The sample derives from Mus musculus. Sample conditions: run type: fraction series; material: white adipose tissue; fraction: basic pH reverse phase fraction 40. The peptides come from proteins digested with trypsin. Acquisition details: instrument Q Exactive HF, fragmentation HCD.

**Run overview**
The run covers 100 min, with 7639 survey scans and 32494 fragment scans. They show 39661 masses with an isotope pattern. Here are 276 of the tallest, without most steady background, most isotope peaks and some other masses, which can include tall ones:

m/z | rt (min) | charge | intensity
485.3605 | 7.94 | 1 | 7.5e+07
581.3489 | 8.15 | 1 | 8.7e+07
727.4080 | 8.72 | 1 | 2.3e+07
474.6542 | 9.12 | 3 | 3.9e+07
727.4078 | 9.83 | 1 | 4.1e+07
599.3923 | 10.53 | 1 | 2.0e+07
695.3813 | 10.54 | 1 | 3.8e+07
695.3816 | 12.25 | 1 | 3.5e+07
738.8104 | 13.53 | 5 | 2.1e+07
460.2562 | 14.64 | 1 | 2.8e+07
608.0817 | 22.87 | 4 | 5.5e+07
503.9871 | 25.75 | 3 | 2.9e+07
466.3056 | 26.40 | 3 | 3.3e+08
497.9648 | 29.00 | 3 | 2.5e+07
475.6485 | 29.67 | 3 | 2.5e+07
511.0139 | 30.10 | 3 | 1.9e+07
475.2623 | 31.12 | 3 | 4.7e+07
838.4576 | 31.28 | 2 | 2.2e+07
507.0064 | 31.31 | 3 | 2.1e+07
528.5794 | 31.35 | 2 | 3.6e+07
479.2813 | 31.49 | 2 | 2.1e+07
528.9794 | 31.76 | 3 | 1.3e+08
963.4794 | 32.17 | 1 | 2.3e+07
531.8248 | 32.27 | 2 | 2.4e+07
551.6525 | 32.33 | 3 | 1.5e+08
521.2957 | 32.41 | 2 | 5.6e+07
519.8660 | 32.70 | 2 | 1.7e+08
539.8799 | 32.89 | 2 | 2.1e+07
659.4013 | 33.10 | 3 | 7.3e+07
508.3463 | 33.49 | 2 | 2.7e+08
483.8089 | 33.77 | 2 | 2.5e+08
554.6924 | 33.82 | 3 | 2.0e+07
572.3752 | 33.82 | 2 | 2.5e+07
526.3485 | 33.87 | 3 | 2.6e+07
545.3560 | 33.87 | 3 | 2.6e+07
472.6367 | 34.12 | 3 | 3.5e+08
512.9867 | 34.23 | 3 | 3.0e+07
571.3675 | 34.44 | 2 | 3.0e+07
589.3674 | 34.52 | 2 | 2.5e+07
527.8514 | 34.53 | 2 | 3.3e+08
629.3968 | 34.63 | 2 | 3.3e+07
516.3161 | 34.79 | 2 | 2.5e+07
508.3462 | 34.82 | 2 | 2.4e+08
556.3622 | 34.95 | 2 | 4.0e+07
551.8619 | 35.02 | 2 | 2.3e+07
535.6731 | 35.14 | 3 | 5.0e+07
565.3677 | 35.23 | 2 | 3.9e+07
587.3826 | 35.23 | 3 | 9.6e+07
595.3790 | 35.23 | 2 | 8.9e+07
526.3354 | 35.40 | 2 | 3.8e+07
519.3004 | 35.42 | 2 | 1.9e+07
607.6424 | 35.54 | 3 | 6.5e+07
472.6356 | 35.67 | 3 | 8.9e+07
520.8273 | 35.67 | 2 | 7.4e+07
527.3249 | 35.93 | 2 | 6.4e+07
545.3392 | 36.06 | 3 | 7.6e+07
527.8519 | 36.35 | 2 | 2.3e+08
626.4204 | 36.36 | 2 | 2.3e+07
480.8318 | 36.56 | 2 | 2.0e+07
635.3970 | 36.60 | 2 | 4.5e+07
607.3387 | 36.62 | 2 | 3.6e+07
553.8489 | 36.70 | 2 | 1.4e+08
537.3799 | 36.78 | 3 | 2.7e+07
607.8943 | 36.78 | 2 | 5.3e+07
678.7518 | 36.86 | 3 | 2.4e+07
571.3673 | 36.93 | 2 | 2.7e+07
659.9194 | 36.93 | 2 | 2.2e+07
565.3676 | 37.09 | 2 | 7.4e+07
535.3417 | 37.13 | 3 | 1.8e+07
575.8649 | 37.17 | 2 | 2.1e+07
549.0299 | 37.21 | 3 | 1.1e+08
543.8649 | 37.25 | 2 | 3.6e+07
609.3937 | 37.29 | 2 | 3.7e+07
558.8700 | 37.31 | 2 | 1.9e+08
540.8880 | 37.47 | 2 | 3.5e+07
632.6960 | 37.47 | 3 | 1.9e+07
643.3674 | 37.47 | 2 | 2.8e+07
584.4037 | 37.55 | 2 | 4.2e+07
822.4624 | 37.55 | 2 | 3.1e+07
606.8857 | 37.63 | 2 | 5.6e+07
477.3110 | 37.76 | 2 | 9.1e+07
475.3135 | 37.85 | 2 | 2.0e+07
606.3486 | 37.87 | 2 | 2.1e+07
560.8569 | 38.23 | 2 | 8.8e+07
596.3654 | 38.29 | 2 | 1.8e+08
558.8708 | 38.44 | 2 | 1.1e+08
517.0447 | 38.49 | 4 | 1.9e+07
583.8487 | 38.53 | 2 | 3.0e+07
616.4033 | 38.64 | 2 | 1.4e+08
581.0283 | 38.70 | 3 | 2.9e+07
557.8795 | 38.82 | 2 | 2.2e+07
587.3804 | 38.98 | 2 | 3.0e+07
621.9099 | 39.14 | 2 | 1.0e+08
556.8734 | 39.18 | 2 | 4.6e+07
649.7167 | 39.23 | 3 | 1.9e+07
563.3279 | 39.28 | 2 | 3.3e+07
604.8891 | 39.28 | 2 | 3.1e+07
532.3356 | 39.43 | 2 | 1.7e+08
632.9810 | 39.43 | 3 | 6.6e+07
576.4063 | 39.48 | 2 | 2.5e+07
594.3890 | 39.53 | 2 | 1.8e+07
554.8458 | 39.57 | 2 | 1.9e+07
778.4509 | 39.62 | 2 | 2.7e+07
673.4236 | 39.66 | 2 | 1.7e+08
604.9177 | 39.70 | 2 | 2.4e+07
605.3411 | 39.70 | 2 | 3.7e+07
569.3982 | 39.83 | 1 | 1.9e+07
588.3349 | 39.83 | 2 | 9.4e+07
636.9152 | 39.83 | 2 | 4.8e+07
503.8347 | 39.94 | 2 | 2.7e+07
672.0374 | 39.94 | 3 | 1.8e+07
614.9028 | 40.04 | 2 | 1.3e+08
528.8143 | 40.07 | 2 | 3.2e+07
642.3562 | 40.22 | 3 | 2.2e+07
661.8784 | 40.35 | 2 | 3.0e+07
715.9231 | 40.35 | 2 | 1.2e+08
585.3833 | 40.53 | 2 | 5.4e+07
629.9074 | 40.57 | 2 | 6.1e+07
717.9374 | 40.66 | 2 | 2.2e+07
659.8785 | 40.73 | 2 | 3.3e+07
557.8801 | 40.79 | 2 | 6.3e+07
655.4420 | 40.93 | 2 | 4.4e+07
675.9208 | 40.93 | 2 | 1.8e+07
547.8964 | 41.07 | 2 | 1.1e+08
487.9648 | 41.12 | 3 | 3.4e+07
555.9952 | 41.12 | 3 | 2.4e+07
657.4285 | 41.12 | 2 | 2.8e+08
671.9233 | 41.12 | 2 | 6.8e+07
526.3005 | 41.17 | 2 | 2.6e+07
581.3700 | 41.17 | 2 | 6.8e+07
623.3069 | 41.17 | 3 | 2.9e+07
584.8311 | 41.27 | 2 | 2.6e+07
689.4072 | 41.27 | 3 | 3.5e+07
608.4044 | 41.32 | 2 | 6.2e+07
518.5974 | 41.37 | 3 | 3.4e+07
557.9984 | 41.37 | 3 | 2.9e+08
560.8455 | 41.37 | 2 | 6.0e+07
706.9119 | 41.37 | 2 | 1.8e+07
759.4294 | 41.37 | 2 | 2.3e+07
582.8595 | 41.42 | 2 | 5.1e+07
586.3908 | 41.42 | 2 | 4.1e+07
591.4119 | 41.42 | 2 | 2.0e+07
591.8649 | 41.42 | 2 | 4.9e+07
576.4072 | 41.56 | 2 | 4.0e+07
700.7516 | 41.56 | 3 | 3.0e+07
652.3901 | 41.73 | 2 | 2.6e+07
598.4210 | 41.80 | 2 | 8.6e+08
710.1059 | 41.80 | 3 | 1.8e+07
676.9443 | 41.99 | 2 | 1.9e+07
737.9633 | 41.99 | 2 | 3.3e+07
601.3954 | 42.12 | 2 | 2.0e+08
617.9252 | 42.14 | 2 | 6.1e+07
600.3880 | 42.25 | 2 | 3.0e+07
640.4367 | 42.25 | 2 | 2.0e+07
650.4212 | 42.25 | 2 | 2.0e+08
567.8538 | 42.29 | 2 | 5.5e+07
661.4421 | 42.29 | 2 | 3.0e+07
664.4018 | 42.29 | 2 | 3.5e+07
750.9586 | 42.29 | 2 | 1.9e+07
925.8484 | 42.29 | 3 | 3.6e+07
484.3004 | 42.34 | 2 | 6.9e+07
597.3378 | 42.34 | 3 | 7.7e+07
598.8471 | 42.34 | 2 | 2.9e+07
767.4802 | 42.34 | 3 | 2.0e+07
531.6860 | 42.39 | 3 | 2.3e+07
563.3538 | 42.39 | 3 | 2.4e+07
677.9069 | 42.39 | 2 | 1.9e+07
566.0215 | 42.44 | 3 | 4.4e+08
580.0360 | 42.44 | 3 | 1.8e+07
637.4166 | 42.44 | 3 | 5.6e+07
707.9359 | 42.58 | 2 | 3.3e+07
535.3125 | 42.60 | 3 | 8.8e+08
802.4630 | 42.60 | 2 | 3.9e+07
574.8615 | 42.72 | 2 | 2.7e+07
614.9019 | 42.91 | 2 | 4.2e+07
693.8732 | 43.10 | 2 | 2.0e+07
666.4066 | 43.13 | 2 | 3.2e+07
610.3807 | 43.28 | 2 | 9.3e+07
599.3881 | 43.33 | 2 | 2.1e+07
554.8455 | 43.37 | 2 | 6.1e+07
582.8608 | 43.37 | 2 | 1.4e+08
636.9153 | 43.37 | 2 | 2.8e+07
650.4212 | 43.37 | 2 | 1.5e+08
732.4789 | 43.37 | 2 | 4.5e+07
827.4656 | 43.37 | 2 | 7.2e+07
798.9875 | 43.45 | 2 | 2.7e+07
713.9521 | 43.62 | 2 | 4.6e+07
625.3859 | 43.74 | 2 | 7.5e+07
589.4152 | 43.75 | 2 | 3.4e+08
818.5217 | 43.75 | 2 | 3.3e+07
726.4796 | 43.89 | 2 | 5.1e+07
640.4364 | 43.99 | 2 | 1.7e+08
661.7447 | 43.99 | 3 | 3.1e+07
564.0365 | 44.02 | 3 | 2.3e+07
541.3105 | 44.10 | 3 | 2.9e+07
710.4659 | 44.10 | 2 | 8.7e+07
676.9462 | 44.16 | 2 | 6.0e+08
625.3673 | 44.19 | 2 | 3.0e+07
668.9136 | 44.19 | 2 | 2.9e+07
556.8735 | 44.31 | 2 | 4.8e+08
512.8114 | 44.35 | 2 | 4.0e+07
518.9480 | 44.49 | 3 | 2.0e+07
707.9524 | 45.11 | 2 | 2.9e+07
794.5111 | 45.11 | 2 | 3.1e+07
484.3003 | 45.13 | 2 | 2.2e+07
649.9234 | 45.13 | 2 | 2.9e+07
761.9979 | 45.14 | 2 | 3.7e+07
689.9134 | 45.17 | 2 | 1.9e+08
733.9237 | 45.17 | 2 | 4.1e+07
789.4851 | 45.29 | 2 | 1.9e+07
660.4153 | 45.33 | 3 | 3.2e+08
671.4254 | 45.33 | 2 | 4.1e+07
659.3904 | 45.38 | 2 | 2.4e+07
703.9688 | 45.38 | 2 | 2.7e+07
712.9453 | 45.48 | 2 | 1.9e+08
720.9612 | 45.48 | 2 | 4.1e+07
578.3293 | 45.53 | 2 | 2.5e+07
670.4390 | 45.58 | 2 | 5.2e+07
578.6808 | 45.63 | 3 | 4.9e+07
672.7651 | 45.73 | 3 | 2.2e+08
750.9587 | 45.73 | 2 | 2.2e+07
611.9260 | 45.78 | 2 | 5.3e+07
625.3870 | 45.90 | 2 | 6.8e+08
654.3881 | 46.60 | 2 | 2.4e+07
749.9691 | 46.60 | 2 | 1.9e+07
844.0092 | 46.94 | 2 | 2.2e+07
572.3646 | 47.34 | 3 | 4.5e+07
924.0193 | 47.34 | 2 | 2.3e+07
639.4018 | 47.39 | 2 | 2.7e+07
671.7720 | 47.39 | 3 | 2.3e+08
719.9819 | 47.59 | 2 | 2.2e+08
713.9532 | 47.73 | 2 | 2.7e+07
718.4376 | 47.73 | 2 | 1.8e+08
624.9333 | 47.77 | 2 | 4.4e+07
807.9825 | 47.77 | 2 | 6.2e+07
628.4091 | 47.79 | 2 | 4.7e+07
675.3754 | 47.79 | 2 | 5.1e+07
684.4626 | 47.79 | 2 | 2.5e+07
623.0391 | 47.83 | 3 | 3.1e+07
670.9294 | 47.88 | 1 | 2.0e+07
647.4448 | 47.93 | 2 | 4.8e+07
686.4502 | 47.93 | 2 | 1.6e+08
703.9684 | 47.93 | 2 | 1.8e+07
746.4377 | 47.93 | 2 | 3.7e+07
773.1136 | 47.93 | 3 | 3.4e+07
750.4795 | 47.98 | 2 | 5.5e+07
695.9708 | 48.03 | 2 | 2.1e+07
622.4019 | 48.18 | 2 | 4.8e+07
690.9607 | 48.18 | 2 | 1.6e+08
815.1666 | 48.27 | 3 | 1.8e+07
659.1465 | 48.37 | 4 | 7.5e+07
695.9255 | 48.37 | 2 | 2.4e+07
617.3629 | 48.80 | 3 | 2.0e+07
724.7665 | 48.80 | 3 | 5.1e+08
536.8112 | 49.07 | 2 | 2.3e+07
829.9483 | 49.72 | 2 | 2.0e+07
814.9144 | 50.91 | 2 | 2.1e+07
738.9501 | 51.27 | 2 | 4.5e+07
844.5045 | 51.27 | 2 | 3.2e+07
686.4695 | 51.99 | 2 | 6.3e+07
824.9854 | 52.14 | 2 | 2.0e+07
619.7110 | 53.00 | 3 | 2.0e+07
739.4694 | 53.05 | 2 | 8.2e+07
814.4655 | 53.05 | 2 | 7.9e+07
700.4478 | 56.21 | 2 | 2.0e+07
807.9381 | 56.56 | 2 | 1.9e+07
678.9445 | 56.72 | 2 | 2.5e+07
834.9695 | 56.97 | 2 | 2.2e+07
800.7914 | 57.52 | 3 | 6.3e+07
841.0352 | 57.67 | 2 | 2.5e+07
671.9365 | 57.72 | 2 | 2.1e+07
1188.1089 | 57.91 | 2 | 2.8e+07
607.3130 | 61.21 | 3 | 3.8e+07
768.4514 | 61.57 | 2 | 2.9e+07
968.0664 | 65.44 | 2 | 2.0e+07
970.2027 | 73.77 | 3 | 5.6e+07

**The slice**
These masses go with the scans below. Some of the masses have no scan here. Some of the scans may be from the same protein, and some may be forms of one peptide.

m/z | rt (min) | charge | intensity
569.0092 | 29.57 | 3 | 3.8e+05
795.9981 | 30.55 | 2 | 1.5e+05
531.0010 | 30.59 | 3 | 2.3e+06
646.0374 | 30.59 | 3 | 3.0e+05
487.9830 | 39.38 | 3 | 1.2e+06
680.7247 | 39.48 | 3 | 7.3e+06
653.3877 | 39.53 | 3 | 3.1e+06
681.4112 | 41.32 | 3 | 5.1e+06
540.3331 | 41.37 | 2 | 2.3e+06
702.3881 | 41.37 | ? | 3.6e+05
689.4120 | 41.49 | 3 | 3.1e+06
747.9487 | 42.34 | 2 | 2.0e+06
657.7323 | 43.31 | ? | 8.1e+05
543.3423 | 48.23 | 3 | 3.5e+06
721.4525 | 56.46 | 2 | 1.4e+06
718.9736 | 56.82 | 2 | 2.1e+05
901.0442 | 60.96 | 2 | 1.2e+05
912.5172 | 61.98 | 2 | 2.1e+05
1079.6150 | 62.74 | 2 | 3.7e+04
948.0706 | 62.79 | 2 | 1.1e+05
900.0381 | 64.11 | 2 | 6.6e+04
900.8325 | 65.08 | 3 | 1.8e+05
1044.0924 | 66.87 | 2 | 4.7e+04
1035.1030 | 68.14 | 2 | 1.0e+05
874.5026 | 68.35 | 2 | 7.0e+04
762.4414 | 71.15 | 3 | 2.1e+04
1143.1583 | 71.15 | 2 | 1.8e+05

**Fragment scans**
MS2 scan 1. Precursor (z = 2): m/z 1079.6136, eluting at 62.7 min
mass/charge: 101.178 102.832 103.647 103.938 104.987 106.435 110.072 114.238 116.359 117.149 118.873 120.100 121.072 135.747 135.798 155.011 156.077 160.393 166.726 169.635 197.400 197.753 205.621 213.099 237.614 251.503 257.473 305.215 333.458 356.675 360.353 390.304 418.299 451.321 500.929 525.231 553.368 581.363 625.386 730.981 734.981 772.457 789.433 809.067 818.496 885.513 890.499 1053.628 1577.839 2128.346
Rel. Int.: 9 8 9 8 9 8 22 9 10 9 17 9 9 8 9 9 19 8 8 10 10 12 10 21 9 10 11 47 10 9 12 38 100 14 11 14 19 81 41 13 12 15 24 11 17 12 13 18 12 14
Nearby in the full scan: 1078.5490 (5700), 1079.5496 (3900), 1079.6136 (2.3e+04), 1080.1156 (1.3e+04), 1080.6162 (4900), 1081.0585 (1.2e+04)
Interpreted peaks: intact tag = 305.215, a1 = 390.304, b1 = 418.299, y1 = 451.321, int PPDNT = 525.231, a2 = 553.368, b2 = 581.363, y3 = 625.386, y4 = 772.457, y12++ = 789.433, b5 = 890.499, y7 = 1053.628, y12 = 1577.839
Potential peptides:
- [TMTpro]-LYPPDNTPLAFSSK[TMTpro] 99%
Protein: Isoform 2 of Splicing regulatory glutamine/lysine-rich protein 1 (Srek1, Q8BZX4-2)

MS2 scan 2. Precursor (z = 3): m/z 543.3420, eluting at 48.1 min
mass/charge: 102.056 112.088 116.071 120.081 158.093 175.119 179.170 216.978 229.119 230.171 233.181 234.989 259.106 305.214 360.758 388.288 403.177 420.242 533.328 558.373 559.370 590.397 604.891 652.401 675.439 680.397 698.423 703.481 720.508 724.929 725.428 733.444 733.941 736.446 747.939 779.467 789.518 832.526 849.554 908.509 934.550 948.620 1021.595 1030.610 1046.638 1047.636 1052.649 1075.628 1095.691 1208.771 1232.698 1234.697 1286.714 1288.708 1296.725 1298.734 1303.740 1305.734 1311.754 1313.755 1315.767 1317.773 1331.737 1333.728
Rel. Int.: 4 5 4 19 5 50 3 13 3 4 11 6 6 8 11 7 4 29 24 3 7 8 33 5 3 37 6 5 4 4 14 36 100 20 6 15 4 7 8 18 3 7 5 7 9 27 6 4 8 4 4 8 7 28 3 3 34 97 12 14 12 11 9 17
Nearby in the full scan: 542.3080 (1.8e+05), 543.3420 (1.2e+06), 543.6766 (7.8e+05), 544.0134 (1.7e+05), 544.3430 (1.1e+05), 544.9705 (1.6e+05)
Interpreted peaks: imm. E = 102.056, imm. R-NH3 = 112.088, imm. F = 120.081, y1-NH3 = 158.093, y1 = 175.119, intact tag = 305.214, y3++ = 360.758, b1 = 420.242, b2 = 533.328, y2-NH3 = 590.397, y7++ = 604.891, a3 = 652.401, int ELK[TMTpro] = 675.439, b3 = 680.397, y3-NH3 = 703.481, y3 = 720.508, b4 = 779.467, y4-NH3 = 832.526, y4 = 849.554, b5 = 908.509, y5 = 948.620, b6 = 1021.595, y6 = 1095.691, y7 = 1208.771
Potential peptides:
- [TMTpro]-DLFVELK[TMTpro]R 99%
Protein: Glypican-4 (Gpc4, P51655)

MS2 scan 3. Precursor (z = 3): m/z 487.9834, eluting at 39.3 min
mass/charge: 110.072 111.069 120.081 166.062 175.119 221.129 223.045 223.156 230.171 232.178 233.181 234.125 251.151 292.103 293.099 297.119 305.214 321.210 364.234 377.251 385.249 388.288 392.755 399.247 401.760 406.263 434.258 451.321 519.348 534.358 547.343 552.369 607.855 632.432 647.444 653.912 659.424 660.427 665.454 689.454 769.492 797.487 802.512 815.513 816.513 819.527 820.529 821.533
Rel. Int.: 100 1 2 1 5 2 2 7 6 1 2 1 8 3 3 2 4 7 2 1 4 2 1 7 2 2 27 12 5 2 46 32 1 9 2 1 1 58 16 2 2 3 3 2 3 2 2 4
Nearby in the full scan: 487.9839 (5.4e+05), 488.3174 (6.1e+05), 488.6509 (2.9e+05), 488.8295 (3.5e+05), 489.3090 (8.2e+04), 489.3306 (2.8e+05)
Interpreted peaks: imm. H = 110.072, int LH-CO = 223.156, int LH = 251.151, intact tag = 305.214, int LLH = 364.234, y4-H2O++ = 392.755, b4++ = 399.247, y4++ = 401.760, a1 = 406.263, b1 = 434.258, y1 = 451.321, a2 = 519.348, y2-H2O = 534.358, b2 = 547.343, y2 = 552.369, a3 = 632.432, y3-H2O = 647.444, b3 = 660.427, y3 = 665.454, a4 = 769.492, b4 = 797.487, y4 = 802.512
Potential peptides:
- [TMTpro]-ELLHLTK[TMTpro] 99%
Protein: WD repeat, SAM and U-box domain-containing protein 1 (Wdsub1, Q9D0I6)

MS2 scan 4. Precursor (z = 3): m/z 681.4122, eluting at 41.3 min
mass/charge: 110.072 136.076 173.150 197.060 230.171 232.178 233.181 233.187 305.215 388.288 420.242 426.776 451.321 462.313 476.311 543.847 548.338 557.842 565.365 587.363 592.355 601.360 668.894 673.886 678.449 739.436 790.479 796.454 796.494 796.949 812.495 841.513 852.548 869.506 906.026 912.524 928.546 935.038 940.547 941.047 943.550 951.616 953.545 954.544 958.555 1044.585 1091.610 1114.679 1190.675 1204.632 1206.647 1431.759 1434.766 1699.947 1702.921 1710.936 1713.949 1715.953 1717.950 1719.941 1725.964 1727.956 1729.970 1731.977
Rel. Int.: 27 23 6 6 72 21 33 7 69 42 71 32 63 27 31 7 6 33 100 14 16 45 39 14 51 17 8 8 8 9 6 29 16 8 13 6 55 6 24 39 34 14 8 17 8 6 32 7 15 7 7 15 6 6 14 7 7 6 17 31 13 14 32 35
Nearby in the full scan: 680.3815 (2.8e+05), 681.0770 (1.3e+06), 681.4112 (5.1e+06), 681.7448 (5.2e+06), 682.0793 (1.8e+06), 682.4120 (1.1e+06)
Interpreted peaks: imm. Y = 136.076, intact tag = 305.215, b1 = 420.242, b2++ = 426.776, y1 = 451.321, b3++ = 476.311, y2-NH3 = 548.338, b4++ = 557.842, y2 = 565.365, b5-H2O++ = 592.355, b5++ = 601.360, b6-H2O++ = 673.886, y3 = 678.449, b7++ = 739.436, b8++ = 796.454, b8++ M+1 = 796.949, y4 = 841.513, b2 = 852.548, y5 = 928.546, b3 = 951.616, y6 = 1091.610, b4 = 1114.679, y7 = 1190.675
Potential peptides:
- [TMTpro]-DK[TMTpro]VYSYLNK[TMTpro] 99%
Protein: NPC intracellular cholesterol transporter 2 (Npc2, Q9Z0J0)

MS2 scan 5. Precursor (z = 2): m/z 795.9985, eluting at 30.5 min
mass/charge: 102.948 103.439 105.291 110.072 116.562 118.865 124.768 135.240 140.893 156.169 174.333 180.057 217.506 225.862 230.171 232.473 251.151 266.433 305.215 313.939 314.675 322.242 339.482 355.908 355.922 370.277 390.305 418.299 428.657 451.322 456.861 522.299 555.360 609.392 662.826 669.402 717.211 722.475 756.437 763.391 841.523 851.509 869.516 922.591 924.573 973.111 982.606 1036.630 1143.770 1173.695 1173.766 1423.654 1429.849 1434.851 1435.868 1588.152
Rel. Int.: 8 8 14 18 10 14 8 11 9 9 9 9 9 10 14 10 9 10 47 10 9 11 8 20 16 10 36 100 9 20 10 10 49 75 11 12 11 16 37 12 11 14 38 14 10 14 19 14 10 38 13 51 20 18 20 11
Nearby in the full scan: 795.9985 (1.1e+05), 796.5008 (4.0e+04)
Interpreted peaks: imm. H = 110.072, intact tag = 305.215, a1 = 390.305, b1 = 418.299, y1 = 451.322, b2 = 555.360, y3 = 609.392, b3 = 669.402, y4 = 722.475, b4 = 756.437, a5 = 841.523, b5-H2O = 851.509, b5 = 869.516, y6 = 922.591, b6 = 982.606, y7 = 1036.630, y8 = 1173.695
Potential peptides:
- [TMTpro]-LHNSLIGTK[TMTpro] 99%
Protein: Vigilin (Hdlbp, Q8VDJ3)

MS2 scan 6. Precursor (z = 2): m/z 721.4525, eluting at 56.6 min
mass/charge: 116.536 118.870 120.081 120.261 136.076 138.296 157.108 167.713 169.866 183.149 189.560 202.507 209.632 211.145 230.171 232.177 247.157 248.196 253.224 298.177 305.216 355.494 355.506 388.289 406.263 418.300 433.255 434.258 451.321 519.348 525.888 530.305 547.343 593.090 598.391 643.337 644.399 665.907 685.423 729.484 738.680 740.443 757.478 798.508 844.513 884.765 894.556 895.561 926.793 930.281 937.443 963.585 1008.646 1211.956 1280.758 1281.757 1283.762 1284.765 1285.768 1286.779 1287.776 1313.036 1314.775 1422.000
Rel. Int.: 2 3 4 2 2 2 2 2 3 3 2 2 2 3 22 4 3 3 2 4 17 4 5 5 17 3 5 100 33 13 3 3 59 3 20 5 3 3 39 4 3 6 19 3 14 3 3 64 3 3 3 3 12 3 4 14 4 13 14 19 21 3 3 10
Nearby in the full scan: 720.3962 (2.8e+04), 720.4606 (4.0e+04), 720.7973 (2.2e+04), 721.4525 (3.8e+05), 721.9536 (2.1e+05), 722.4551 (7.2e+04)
Interpreted peaks: imm. F = 120.081, int LP-CO = 183.149, int LP = 211.145, int PIS = 298.177, intact tag = 305.216, a1 = 406.263, b1 = 434.258, y1 = 451.321, a2 = 519.348, b2 = 547.343, y2 = 598.391, b3 = 644.399, y3 = 685.423, a4 = 729.484, b4 = 757.478, y4 = 798.508, b5 = 844.513, y5 = 895.561, y6 = 1008.646
Potential peptides:
- [TMTpro]-ELPISFK[TMTpro] 85%
- [TMTpro]-ELPLSFK[TMTpro] 15%
Protein: Collagen alpha-1(XXIV) chain (Col24a1, Q30D77) (or a close relative)

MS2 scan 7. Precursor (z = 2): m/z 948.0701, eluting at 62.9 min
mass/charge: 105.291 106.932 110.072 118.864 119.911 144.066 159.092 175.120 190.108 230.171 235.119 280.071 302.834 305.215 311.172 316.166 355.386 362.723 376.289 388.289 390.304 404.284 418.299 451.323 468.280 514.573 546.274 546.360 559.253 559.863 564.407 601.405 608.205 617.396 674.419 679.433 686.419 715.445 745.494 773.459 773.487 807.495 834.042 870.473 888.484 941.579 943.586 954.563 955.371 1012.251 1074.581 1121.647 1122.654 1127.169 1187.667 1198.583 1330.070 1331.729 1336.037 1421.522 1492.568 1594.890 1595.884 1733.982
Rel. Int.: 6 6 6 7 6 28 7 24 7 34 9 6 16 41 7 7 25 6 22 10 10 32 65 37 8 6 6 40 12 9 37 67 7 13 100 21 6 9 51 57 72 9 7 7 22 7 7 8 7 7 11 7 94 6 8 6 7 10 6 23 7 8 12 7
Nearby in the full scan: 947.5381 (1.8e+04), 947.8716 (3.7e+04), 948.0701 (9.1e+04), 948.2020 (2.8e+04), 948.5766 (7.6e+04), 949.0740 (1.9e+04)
Interpreted peaks: intact tag = 305.215, int PAF = 316.166, a1 = 390.304, b1 = 418.299, y1 = 451.323, b2 = 546.360, int PAFQD = 559.253, y2 = 564.407, b3 = 617.396, b4 = 674.419, y3 = 679.433, a5 = 745.494, b5 = 773.487, y4 = 807.495, b7 = 941.579, y5 = 954.563, y7 = 1122.654, b10 = 1331.729
Potential peptides:
- [TMTpro]-LQAGVPAFQDLK[TMTpro] 99%
Protein: Phospholipase A1 member A (Pla1a, Q8VI78)

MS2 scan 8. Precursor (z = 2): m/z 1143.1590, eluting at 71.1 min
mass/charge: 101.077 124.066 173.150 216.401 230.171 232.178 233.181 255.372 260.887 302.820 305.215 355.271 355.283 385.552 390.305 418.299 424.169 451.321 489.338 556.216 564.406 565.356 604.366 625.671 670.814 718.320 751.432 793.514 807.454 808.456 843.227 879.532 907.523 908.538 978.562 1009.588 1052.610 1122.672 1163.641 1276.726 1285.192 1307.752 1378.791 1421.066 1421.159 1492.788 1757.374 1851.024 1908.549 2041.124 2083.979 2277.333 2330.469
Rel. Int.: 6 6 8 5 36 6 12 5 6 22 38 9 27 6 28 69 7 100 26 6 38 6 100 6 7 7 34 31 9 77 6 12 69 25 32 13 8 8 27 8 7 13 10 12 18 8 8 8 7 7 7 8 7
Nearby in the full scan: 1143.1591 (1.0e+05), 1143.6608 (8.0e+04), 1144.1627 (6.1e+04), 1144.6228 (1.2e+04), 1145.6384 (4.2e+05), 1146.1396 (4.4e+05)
Interpreted peaks: intact tag = 305.215, a1 = 390.305, b1 = 418.299, y1 = 451.321, b2 = 489.338, y2 = 564.406, b3 = 604.366, b4 = 751.432, y4 = 793.514, b5 = 808.456, a6 = 879.532, b6 = 907.523, y5 = 908.538, b7 = 978.562, y6 = 1009.588, y7 = 1122.672, b9 = 1163.641, b10 = 1276.726, y9 = 1307.752, y10 = 1378.791, b12 = 1492.788
Potential peptides:
- [TMTpro]-LADFGVAGQLTDTQIK[TMTpro] 99%
Protein: Serine/threonine-protein kinase 24 (Stk24, Q99KH8) (or a close relative)

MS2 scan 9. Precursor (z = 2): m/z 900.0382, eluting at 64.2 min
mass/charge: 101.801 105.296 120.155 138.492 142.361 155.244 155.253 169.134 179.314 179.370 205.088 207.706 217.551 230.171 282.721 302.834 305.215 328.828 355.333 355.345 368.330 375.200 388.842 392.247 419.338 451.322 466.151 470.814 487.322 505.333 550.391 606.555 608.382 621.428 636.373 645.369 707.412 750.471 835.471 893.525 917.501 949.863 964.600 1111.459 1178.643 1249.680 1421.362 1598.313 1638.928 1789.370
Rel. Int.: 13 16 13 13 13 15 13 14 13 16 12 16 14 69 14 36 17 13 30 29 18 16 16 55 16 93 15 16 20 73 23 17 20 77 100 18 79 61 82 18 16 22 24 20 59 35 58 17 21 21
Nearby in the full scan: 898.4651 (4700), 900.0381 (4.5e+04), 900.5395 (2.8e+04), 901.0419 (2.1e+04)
Interpreted peaks: intact tag = 305.215, b1 = 392.247, y1 = 451.322, b2-H2O = 487.322, b2 = 505.333, y2 = 550.391, a3 = 608.382, y3 = 621.428, b3 = 636.373, b4 = 707.412, y4 = 750.471, b5 = 835.471, y6 = 964.600, b8 = 1178.643, b9 = 1249.680
Potential peptides:
- [TMTpro]-SLMAQTLEAVK[TMTpro] 99%
Protein: Small ribosomal subunit protein uS7m (Mrps7, Q80X85)

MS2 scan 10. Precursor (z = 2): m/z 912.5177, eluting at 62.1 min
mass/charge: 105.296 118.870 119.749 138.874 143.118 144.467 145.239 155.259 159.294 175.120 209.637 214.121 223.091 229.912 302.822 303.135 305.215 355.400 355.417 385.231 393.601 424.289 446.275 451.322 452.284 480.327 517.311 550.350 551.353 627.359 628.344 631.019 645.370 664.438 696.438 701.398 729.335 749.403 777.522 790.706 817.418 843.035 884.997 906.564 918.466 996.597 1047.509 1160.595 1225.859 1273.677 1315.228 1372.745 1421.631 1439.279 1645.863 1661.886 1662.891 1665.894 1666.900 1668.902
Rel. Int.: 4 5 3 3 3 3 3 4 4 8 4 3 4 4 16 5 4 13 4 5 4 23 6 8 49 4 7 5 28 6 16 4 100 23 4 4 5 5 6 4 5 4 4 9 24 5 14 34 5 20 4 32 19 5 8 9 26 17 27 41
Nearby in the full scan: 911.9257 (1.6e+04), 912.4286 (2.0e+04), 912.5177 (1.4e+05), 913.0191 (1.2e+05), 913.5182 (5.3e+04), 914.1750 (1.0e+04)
Interpreted peaks: y1 = 175.120, intact tag = 305.215, a1 = 424.289, y4 = 446.275, b1 = 452.284, y5 = 517.311, b2 = 551.353, y6-H2O = 627.359, y6-NH3 = 628.344, y6 = 645.370, b3 = 664.438, b4 = 777.522, y8 = 817.418, b5 = 906.564, y9 = 918.466, y10 = 1047.509, y11 = 1160.595, y12 = 1273.677, y13 = 1372.745
Potential peptides:
- [TMTpro]-FVLLETGDQAGITR 99%
Protein: Zinc finger CCCH-type antiviral protein 1 (Zc3hav1, Q3UPF5)

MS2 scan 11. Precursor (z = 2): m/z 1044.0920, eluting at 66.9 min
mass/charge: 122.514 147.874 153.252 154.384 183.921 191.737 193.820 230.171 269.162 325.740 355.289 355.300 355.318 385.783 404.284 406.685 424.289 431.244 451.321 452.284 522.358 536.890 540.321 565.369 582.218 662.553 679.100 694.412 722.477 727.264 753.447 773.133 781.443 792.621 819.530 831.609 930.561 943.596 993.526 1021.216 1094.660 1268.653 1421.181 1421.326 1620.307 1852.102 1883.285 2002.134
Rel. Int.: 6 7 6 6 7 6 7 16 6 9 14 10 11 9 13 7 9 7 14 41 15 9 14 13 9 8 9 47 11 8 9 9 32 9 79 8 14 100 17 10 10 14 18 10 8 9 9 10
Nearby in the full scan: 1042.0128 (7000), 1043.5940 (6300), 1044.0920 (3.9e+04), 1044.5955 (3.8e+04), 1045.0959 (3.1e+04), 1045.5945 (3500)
Interpreted peaks: a1 = 424.289, y1 = 451.321, b1 = 452.284, y2 = 522.358, b2 = 565.369, b3 = 694.412, y4 = 722.477, a4 = 753.447, b4 = 781.443, y5 = 819.530, y6-NH3 = 930.561, b6 = 993.526, y7 = 1094.660, b8 = 1268.653
Potential peptides:
- [TMTpro]-FLESPDFQPSIAK[TMTpro] 99%
Protein: Serine/threonine-protein phosphatase 2A 56 kDa regulatory subunit alpha isoform (Ppp2r5a, Q6PD03)

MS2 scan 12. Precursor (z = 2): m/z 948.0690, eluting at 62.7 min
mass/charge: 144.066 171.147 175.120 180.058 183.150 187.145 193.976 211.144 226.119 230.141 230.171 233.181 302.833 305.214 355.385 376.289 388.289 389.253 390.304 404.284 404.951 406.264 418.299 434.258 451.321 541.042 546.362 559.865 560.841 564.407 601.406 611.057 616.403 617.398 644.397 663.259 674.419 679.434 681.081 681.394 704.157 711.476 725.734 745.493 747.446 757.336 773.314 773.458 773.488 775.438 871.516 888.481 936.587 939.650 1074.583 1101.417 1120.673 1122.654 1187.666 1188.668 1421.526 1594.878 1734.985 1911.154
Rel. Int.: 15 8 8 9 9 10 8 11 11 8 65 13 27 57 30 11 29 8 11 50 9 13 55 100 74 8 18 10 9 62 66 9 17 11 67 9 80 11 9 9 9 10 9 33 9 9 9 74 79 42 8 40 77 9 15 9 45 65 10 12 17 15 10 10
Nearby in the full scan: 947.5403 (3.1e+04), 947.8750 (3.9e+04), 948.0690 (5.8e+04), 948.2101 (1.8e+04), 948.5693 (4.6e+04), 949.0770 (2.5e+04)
The same precursor as scan 7 and at about the same time. Shared peaks include that scan's b2, b3, b4, b5, y1, y2, y3 and y7.
Interpreted peaks: intact tag = 305.214, a1 = 390.304, b1 = 418.299, y1 = 451.321, b2 = 546.362, y2 = 564.407, b3 = 617.398, b4 = 674.419, y3 = 679.434, a5 = 745.493, b5 = 773.488, y7 = 1122.654
Potential peptides:
- [TMTpro]-LQAGVPAFQDLK[TMTpro] 99%
Protein: Phospholipase A1 member A (Pla1a, Q8VI78)

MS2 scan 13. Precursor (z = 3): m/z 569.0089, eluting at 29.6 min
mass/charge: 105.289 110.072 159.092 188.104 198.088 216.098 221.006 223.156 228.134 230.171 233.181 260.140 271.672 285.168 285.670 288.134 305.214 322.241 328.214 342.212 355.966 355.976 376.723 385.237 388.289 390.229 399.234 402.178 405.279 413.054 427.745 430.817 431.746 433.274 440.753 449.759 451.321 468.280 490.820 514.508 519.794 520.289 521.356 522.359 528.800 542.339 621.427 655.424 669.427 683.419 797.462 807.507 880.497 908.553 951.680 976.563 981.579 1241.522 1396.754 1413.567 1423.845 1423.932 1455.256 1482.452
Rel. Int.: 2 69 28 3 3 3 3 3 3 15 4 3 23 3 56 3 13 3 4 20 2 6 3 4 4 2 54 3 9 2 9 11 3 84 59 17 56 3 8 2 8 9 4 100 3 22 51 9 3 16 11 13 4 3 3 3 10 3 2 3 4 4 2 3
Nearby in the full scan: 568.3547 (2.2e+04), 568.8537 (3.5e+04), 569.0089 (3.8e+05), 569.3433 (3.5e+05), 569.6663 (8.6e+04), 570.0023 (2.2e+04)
Interpreted peaks: imm. H = 110.072, imm. W = 159.092, int NT-CO = 188.104, int NT-H2O = 198.088, int NT = 216.098, int IN = 228.134, int TW-CO = 260.140, b2++ = 285.670, int TW = 288.134, intact tag = 305.214, b3++ = 342.212, b4-H2O++ = 390.229, b4++ = 399.234, int NTW = 402.178, a1 = 405.279, b1 = 433.274, b5-H2O++ = 440.753, b5++ = 449.759, y1 = 451.321, y2 = 522.359, a2 = 542.339, y3 = 621.427, a3 = 655.424, b3 = 683.419, b4 = 797.462, y4 = 807.507, b5-H2O = 880.497, y5 = 908.553
Potential peptides:
- [TMTpro]-QHINTWVAK[TMTpro] 99%
Protein: Serpin B6 (Serpinb6, Q60854)

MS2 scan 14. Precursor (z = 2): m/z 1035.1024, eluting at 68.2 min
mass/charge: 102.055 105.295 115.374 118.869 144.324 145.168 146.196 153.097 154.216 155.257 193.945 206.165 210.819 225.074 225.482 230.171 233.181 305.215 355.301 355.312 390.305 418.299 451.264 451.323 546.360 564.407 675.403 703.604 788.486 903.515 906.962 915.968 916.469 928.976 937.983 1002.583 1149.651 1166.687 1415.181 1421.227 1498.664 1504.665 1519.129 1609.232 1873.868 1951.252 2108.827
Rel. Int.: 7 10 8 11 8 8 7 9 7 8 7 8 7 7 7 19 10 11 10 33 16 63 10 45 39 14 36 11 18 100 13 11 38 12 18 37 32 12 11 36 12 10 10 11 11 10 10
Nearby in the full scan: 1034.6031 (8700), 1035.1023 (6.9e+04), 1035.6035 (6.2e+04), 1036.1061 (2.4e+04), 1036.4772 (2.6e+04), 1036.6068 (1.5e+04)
Interpreted peaks: imm. E = 102.055, intact tag = 305.215, a1 = 390.305, b1 = 418.299, y1 = 451.323, b2 = 546.360, y2 = 564.407, b3 = 675.403, b4 = 788.486, b5 = 903.515, b6 = 1002.583, b7 = 1149.651, y7 = 1166.687
Potential peptides:
- [TMTpro]-LQEIDVFNNQLK[TMTpro] 99%
Protein: Intersectin-1 (Itsn1, Q9Z0R4)

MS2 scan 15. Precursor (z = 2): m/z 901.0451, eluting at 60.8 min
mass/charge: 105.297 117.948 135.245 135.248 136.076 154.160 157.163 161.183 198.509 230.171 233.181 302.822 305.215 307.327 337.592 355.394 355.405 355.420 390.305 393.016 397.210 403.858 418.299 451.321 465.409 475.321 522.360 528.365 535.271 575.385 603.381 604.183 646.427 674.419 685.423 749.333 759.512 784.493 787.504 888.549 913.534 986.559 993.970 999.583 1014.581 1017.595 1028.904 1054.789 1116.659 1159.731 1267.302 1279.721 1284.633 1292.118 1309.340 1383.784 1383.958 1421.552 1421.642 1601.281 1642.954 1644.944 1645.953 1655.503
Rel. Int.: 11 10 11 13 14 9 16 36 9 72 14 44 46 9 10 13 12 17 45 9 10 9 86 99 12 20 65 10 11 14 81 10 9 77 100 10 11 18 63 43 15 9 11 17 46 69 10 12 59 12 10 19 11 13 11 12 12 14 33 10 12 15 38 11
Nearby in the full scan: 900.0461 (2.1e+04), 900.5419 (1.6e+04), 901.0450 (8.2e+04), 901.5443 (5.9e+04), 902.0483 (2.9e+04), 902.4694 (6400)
Interpreted peaks: imm. Y = 136.076, intact tag = 305.215, a1 = 390.305, b1 = 418.299, y1 = 451.321, b2 = 475.321, y2 = 522.360, a3 = 575.385, b3 = 603.381, a4 = 646.427, b4 = 674.419, y3 = 685.423, a5 = 759.512, y4 = 784.493, b5 = 787.504, b6 = 888.549, y5 = 913.534, b7-H2O = 999.583, y6 = 1014.581, b7 = 1017.595, b8 = 1116.659, b9 = 1279.721, y10 = 1383.784
Potential peptides:
- [TMTpro]-LGQALTEVYAK[TMTpro] 99%
Protein: Vigilin (Hdlbp, Q8VDJ3)

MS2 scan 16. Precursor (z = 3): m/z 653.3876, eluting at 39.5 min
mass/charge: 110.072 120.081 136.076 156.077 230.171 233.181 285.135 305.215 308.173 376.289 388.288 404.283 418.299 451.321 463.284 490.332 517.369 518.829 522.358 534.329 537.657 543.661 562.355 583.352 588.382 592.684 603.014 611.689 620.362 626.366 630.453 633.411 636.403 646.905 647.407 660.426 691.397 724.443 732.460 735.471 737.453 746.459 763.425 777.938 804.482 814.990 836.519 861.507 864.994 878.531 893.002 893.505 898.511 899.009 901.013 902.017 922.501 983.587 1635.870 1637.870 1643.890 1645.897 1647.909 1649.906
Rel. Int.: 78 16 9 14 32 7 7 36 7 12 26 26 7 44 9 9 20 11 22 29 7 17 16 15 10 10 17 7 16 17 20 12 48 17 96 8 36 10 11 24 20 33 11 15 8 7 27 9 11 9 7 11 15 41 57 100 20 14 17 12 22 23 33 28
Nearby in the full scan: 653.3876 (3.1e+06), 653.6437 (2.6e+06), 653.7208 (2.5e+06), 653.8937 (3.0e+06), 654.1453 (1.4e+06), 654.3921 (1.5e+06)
Interpreted peaks: imm. Y = 136.076, intact tag = 305.215, a1 = 376.289, b1 = 404.283, y1 = 451.321, b2 = 517.369, b6++ = 518.829, y2-H2O = 562.355, b3 = 630.453, y10++ = 777.938, y5 = 922.501
Potential peptides:
- [TMTpro]-VLIYSRPNMEK[TMTpro] 90%
Protein: Acyl-CoA synthetase short-chain family member 3, mitochondrial (Acss3, Q14DH7)

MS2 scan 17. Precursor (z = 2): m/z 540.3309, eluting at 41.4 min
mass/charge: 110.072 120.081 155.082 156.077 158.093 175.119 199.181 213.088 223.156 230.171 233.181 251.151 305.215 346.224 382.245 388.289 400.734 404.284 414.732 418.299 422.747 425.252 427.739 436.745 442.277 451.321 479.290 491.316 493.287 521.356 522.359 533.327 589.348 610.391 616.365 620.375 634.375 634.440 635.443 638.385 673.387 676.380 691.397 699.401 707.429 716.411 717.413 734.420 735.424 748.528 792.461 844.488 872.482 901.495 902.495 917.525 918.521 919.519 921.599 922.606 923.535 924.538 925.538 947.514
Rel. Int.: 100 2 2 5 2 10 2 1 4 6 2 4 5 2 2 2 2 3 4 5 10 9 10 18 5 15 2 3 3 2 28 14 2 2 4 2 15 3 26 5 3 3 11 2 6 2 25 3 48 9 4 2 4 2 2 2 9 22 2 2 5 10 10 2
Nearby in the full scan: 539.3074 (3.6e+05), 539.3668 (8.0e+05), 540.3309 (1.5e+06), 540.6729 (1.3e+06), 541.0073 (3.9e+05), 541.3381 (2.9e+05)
Interpreted peaks: imm. F = 120.081, y1-NH3 = 158.093, y1 = 175.119, intact tag = 305.215, b1 = 404.284, y4-NH3 = 425.252, y4 = 442.277, b2 = 491.316, y5 = 589.348, a3 = 610.391, b3-H2O = 620.375, b3 = 638.385, y6 = 676.380, b5 = 792.461
Potential peptides:
- [TMTpro]-VSFPGLR 99%
Protein: Epiplakin (Eppk1, Q8R0W0)

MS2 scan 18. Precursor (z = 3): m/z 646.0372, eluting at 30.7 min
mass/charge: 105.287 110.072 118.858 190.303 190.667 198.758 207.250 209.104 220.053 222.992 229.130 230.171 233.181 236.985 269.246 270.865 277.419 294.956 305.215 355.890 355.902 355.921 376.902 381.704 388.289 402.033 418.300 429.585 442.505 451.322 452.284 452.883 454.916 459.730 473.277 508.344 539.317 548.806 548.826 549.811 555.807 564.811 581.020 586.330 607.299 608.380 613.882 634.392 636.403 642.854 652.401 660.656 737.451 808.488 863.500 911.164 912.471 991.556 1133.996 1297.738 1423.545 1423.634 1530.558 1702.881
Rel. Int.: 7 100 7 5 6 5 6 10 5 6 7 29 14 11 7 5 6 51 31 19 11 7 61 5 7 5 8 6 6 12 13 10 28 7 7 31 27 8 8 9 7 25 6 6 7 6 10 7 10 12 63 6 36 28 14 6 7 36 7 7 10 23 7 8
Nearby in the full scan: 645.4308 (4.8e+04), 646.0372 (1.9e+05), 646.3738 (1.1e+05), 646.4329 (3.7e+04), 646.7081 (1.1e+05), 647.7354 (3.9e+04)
Interpreted peaks: imm. H = 110.072, int HA = 209.104, intact tag = 305.215, y1 = 451.322, b1 = 452.284, y6++ = 473.277, y2 = 508.344, b2 = 539.317, b8-H2O++ = 555.807, b8++ = 564.811, b3-H2O = 634.392, y3 = 636.403, y10++ = 642.854, b3 = 652.401, y4 = 737.451, y5 = 808.488, b6 = 863.500, b7 = 991.556
Potential peptides:
- [TMTpro]-FSLPGGQHATQGK[TMTpro] 99%
Protein: Lipase maturation factor 1 (Lmf1, Q3U3R4)

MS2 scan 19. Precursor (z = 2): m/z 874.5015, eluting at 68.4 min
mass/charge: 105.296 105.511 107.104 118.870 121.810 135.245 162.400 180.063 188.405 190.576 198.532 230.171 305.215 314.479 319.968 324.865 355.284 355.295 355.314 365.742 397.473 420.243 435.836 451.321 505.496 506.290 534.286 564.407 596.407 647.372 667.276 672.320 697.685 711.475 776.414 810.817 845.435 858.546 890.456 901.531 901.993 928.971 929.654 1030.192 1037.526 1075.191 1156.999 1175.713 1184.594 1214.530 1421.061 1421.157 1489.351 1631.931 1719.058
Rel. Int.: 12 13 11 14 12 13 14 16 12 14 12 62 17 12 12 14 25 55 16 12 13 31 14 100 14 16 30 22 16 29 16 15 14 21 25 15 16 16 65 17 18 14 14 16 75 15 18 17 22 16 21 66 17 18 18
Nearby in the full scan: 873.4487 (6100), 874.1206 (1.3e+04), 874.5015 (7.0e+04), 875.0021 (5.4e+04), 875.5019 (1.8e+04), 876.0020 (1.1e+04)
Interpreted peaks: intact tag = 305.215, b1 = 420.243, y1 = 451.321, a2 = 506.290, b2 = 534.286, y2 = 564.407, b3 = 647.372, y3 = 711.475, b4 = 776.414, y4 = 858.546, b5 = 890.456, b6 = 1037.526, b7 = 1184.594
Potential peptides:
- [TMTpro]-DNLENFFIK[TMTpro] 99%
Protein: UDP-glucuronosyltransferase 2B17 (Ugt2b17, P17717)

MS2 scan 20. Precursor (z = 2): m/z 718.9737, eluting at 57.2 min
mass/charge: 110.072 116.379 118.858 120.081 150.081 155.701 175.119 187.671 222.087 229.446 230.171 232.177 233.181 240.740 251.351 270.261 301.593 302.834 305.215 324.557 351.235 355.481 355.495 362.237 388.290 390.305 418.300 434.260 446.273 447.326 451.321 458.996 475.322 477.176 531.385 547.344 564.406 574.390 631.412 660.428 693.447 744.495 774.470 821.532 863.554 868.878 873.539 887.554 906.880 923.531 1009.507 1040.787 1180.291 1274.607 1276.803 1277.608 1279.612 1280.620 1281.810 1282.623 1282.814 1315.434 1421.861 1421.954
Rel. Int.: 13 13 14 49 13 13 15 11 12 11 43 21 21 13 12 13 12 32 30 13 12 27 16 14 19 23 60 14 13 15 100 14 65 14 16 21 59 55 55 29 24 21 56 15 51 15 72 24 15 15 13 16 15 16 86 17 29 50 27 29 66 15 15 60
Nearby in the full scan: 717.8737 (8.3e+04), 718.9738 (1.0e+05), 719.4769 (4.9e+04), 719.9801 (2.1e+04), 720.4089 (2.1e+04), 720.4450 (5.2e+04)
Interpreted peaks: intact tag = 305.215, b1 = 362.237, a2 = 447.326, y1 = 451.321, b2 = 475.322, y2 = 564.406, b3 = 574.390, b4 = 631.412, y3 = 693.447, b5 = 744.495, y5 = 863.554, b6 = 873.539
Potential peptides:
- [TMTpro]-GLVGLELK[TMTpro] 99%
Protein: Epiplakin (Eppk1, Q8R0W0)

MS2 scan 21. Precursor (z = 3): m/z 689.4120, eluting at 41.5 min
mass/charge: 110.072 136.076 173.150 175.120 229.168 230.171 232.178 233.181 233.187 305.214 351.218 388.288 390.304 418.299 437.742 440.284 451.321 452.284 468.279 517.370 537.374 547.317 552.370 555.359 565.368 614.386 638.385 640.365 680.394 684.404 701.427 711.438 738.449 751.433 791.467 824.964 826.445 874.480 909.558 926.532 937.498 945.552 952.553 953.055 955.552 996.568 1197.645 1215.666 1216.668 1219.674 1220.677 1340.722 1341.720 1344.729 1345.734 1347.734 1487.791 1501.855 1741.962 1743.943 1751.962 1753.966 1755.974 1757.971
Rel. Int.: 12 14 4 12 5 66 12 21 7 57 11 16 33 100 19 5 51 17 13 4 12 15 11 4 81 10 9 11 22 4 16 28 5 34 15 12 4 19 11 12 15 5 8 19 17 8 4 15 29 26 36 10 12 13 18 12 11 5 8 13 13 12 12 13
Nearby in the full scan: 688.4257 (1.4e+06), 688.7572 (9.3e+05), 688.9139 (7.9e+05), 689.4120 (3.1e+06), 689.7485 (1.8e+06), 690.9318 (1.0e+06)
Interpreted peaks: imm. Y = 136.076, intact tag = 305.214, a1 = 390.304, b1 = 418.299, y1 = 451.321, a2 = 537.374, b2 = 565.368, y5++ = 638.385, y3 = 680.394, b7++ = 751.433, b4 = 791.467, y8++ = 824.964, int PEYK[TMTpro]D = 937.498, b7 = 1501.855
Potential peptides:
- [TMTpro]-LFPEYK[TMTpro]DNK[TMTpro] 99%
Protein: Lysosomal protective protein (Ctsa, P16675)

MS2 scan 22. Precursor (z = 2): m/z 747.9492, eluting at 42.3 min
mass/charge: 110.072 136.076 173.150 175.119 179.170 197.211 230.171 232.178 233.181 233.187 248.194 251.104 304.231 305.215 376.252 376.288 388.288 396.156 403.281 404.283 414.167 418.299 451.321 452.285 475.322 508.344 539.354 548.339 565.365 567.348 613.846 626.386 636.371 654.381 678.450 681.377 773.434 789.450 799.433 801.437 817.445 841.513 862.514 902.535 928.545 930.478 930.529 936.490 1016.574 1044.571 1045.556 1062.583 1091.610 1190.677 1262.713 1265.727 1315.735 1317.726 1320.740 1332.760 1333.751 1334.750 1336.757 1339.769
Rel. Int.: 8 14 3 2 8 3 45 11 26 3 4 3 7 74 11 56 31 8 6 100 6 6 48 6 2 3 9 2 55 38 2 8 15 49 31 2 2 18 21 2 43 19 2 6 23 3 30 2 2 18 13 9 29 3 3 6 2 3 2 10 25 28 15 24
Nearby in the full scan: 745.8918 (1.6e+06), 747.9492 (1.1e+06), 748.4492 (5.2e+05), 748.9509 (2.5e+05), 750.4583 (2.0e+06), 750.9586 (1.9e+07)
Compared with scan 4, this peptide measures about 547.33 Da lighter. Recurring here: that scan's y1, y2, y3, y4, y5 and y6. Moved by the same mass: that scan's b3 to 404.283 (b1 here), b4 to 567.348 (b2 here).
Interpreted peaks: imm. Y = 136.076, int YS = 251.104, intact tag = 305.215, a1 = 376.288, int YSY-H2O = 396.156, b1 = 404.283, int YSY = 414.167, y1 = 451.321, a2 = 539.354, y2-NH3 = 548.339, y2 = 565.365, b2 = 567.348, a3 = 626.386, b3-H2O = 636.371, b3 = 654.381, y3 = 678.450, a4 = 789.450, b4-H2O = 799.433, b4 = 817.445, y4 = 841.513, a5 = 902.535, y5 = 928.545, b5 = 930.529, a6 = 1016.574, b6 = 1044.571, y6 = 1091.610
Potential peptides:
- [TMTpro]-VYSYLNK[TMTpro] 99%
Protein: NPC intracellular cholesterol transporter 2 (Npc2, Q9Z0J0)

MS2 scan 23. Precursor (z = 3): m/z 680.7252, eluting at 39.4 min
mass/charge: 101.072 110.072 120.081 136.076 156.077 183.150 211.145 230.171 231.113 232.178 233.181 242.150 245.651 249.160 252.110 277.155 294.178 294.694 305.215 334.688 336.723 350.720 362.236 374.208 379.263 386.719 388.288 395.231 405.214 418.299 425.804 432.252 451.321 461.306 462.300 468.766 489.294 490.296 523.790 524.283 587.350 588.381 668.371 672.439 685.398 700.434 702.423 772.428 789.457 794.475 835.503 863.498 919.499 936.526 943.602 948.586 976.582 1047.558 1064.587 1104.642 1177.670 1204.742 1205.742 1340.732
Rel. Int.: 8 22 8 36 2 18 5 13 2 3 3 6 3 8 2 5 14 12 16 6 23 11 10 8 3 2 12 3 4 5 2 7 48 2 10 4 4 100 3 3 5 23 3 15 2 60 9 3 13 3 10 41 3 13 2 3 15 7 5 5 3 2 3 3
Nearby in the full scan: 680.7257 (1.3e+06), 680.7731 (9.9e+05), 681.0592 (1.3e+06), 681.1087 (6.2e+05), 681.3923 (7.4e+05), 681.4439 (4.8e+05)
Interpreted peaks: imm. Q = 101.072, imm. H = 110.072, imm. F = 120.081, imm. Y = 136.076, int PI-CO = 183.150, int PI = 211.145, int IQ = 242.150, int IY-CO = 249.160, int NH = 252.110, int IY = 277.155, y2++ = 294.694, intact tag = 305.215, b1 = 362.236, int PIY = 374.208, y4-NH3++ = 386.719, y4++ = 395.231, int YIQ = 405.214, y1 = 451.321, a2 = 462.300, y5++ = 468.766, b2 = 490.296, y6-H2O++ = 523.790, y6-NH3++ = 524.283, b3 = 587.350, y2 = 588.381, a4 = 672.439, y3-NH3 = 685.398, b4 = 700.434, y3 = 702.423, y4-NH3 = 772.428, y4 = 789.457, a5 = 835.503, b5 = 863.498, y5-NH3 = 919.499, y5 = 936.526, a6 = 948.586, b6 = 976.582, y6-NH3 = 1047.558, y6 = 1064.587, b7 = 1104.642, y7 = 1177.670, y8 = 1340.732
Potential peptides:
- [TMTpro]-GQPIYIQFSNHK[TMTpro] 99%
Protein: Polypyrimidine tract-binding protein 1 (Ptbp1, P17225)

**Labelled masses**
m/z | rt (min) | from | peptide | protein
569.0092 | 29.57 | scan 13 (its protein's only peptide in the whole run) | [TMTpro]-QHINTWVAK[TMTpro] | Serpinb6 (rests on one peptide)
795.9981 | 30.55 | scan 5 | [TMTpro]-LHNSLIGTK[TMTpro] | Hdlbp
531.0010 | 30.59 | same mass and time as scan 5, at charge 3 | [TMTpro]-LHNSLIGTK[TMTpro] | Hdlbp
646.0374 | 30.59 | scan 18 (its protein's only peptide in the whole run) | [TMTpro]-FSLPGGQHATQGK[TMTpro] | Lmf1 (rests on one peptide)
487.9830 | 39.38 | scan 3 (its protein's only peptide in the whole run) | [TMTpro]-ELLHLTK[TMTpro] | Wdsub1 (rests on one peptide)
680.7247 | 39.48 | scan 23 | [TMTpro]-GQPIYIQFSNHK[TMTpro] | Ptbp1
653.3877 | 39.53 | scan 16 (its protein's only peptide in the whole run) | [TMTpro]-VLIYSRPNMEK[TMTpro] | Acss3 (rests on one peptide)
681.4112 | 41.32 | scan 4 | [TMTpro]-DK[TMTpro]VYSYLNK[TMTpro] | Npc2
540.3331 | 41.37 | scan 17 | [TMTpro]-VSFPGLR | Eppk1
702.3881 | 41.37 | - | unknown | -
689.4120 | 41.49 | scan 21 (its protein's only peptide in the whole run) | [TMTpro]-LFPEYK[TMTpro]DNK[TMTpro] | Ctsa (rests on one peptide)
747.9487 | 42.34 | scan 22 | [TMTpro]-VYSYLNK[TMTpro] | Npc2
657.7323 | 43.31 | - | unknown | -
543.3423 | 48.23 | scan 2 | [TMTpro]-DLFVELK[TMTpro]R | Gpc4
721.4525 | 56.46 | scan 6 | [TMTpro]-ELPISFK[TMTpro] | Col24a1 (or a close relative)
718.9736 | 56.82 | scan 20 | [TMTpro]-GLVGLELK[TMTpro] | Eppk1
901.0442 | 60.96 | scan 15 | [TMTpro]-LGQALTEVYAK[TMTpro] | Hdlbp
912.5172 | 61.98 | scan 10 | [TMTpro]-FVLLETGDQAGITR | Zc3hav1
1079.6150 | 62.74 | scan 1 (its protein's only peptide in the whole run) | [TMTpro]-LYPPDNTPLAFSSK[TMTpro] | Srek1 (rests on one peptide)
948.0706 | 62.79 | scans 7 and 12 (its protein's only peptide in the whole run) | [TMTpro]-LQAGVPAFQDLK[TMTpro] | Pla1a (rests on one peptide)
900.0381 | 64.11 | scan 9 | [TMTpro]-SLMAQTLEAVK[TMTpro] | Mrps7
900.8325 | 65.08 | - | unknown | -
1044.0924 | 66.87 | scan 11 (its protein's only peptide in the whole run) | [TMTpro]-FLESPDFQPSIAK[TMTpro] | Ppp2r5a (rests on one peptide)
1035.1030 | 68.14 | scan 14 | [TMTpro]-LQEIDVFNNQLK[TMTpro] | Itsn1
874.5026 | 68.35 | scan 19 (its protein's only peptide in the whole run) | [TMTpro]-DNLENFFIK[TMTpro] | Ugt2b17 (rests on one peptide)
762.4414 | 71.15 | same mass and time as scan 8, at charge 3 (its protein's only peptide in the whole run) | [TMTpro]-LADFGVAGQLTDTQIK[TMTpro] | Stk24 (or a close relative) (rests on one peptide)
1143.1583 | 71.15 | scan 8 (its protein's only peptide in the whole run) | [TMTpro]-LADFGVAGQLTDTQIK[TMTpro] | Stk24 (or a close relative) (rests on one peptide)

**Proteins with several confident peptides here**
- Scans 4 and 22: 2 peptides of NPC intracellular cholesterol transporter 2 (Npc2, Q9Z0J0). These scans cover residues 104-112 of its 149 residues.
- Scans 5 and 15: 2 peptides of Vigilin (Hdlbp, Q8VDJ3). These scans cover residues 350-360 and 664-672 of its 1268 residues.
- Scans 17 and 20: 2 peptides of Epiplakin (Eppk1, Q8R0W0). These scans cover residues 109-116 and 2695-2701 of its 6548 residues.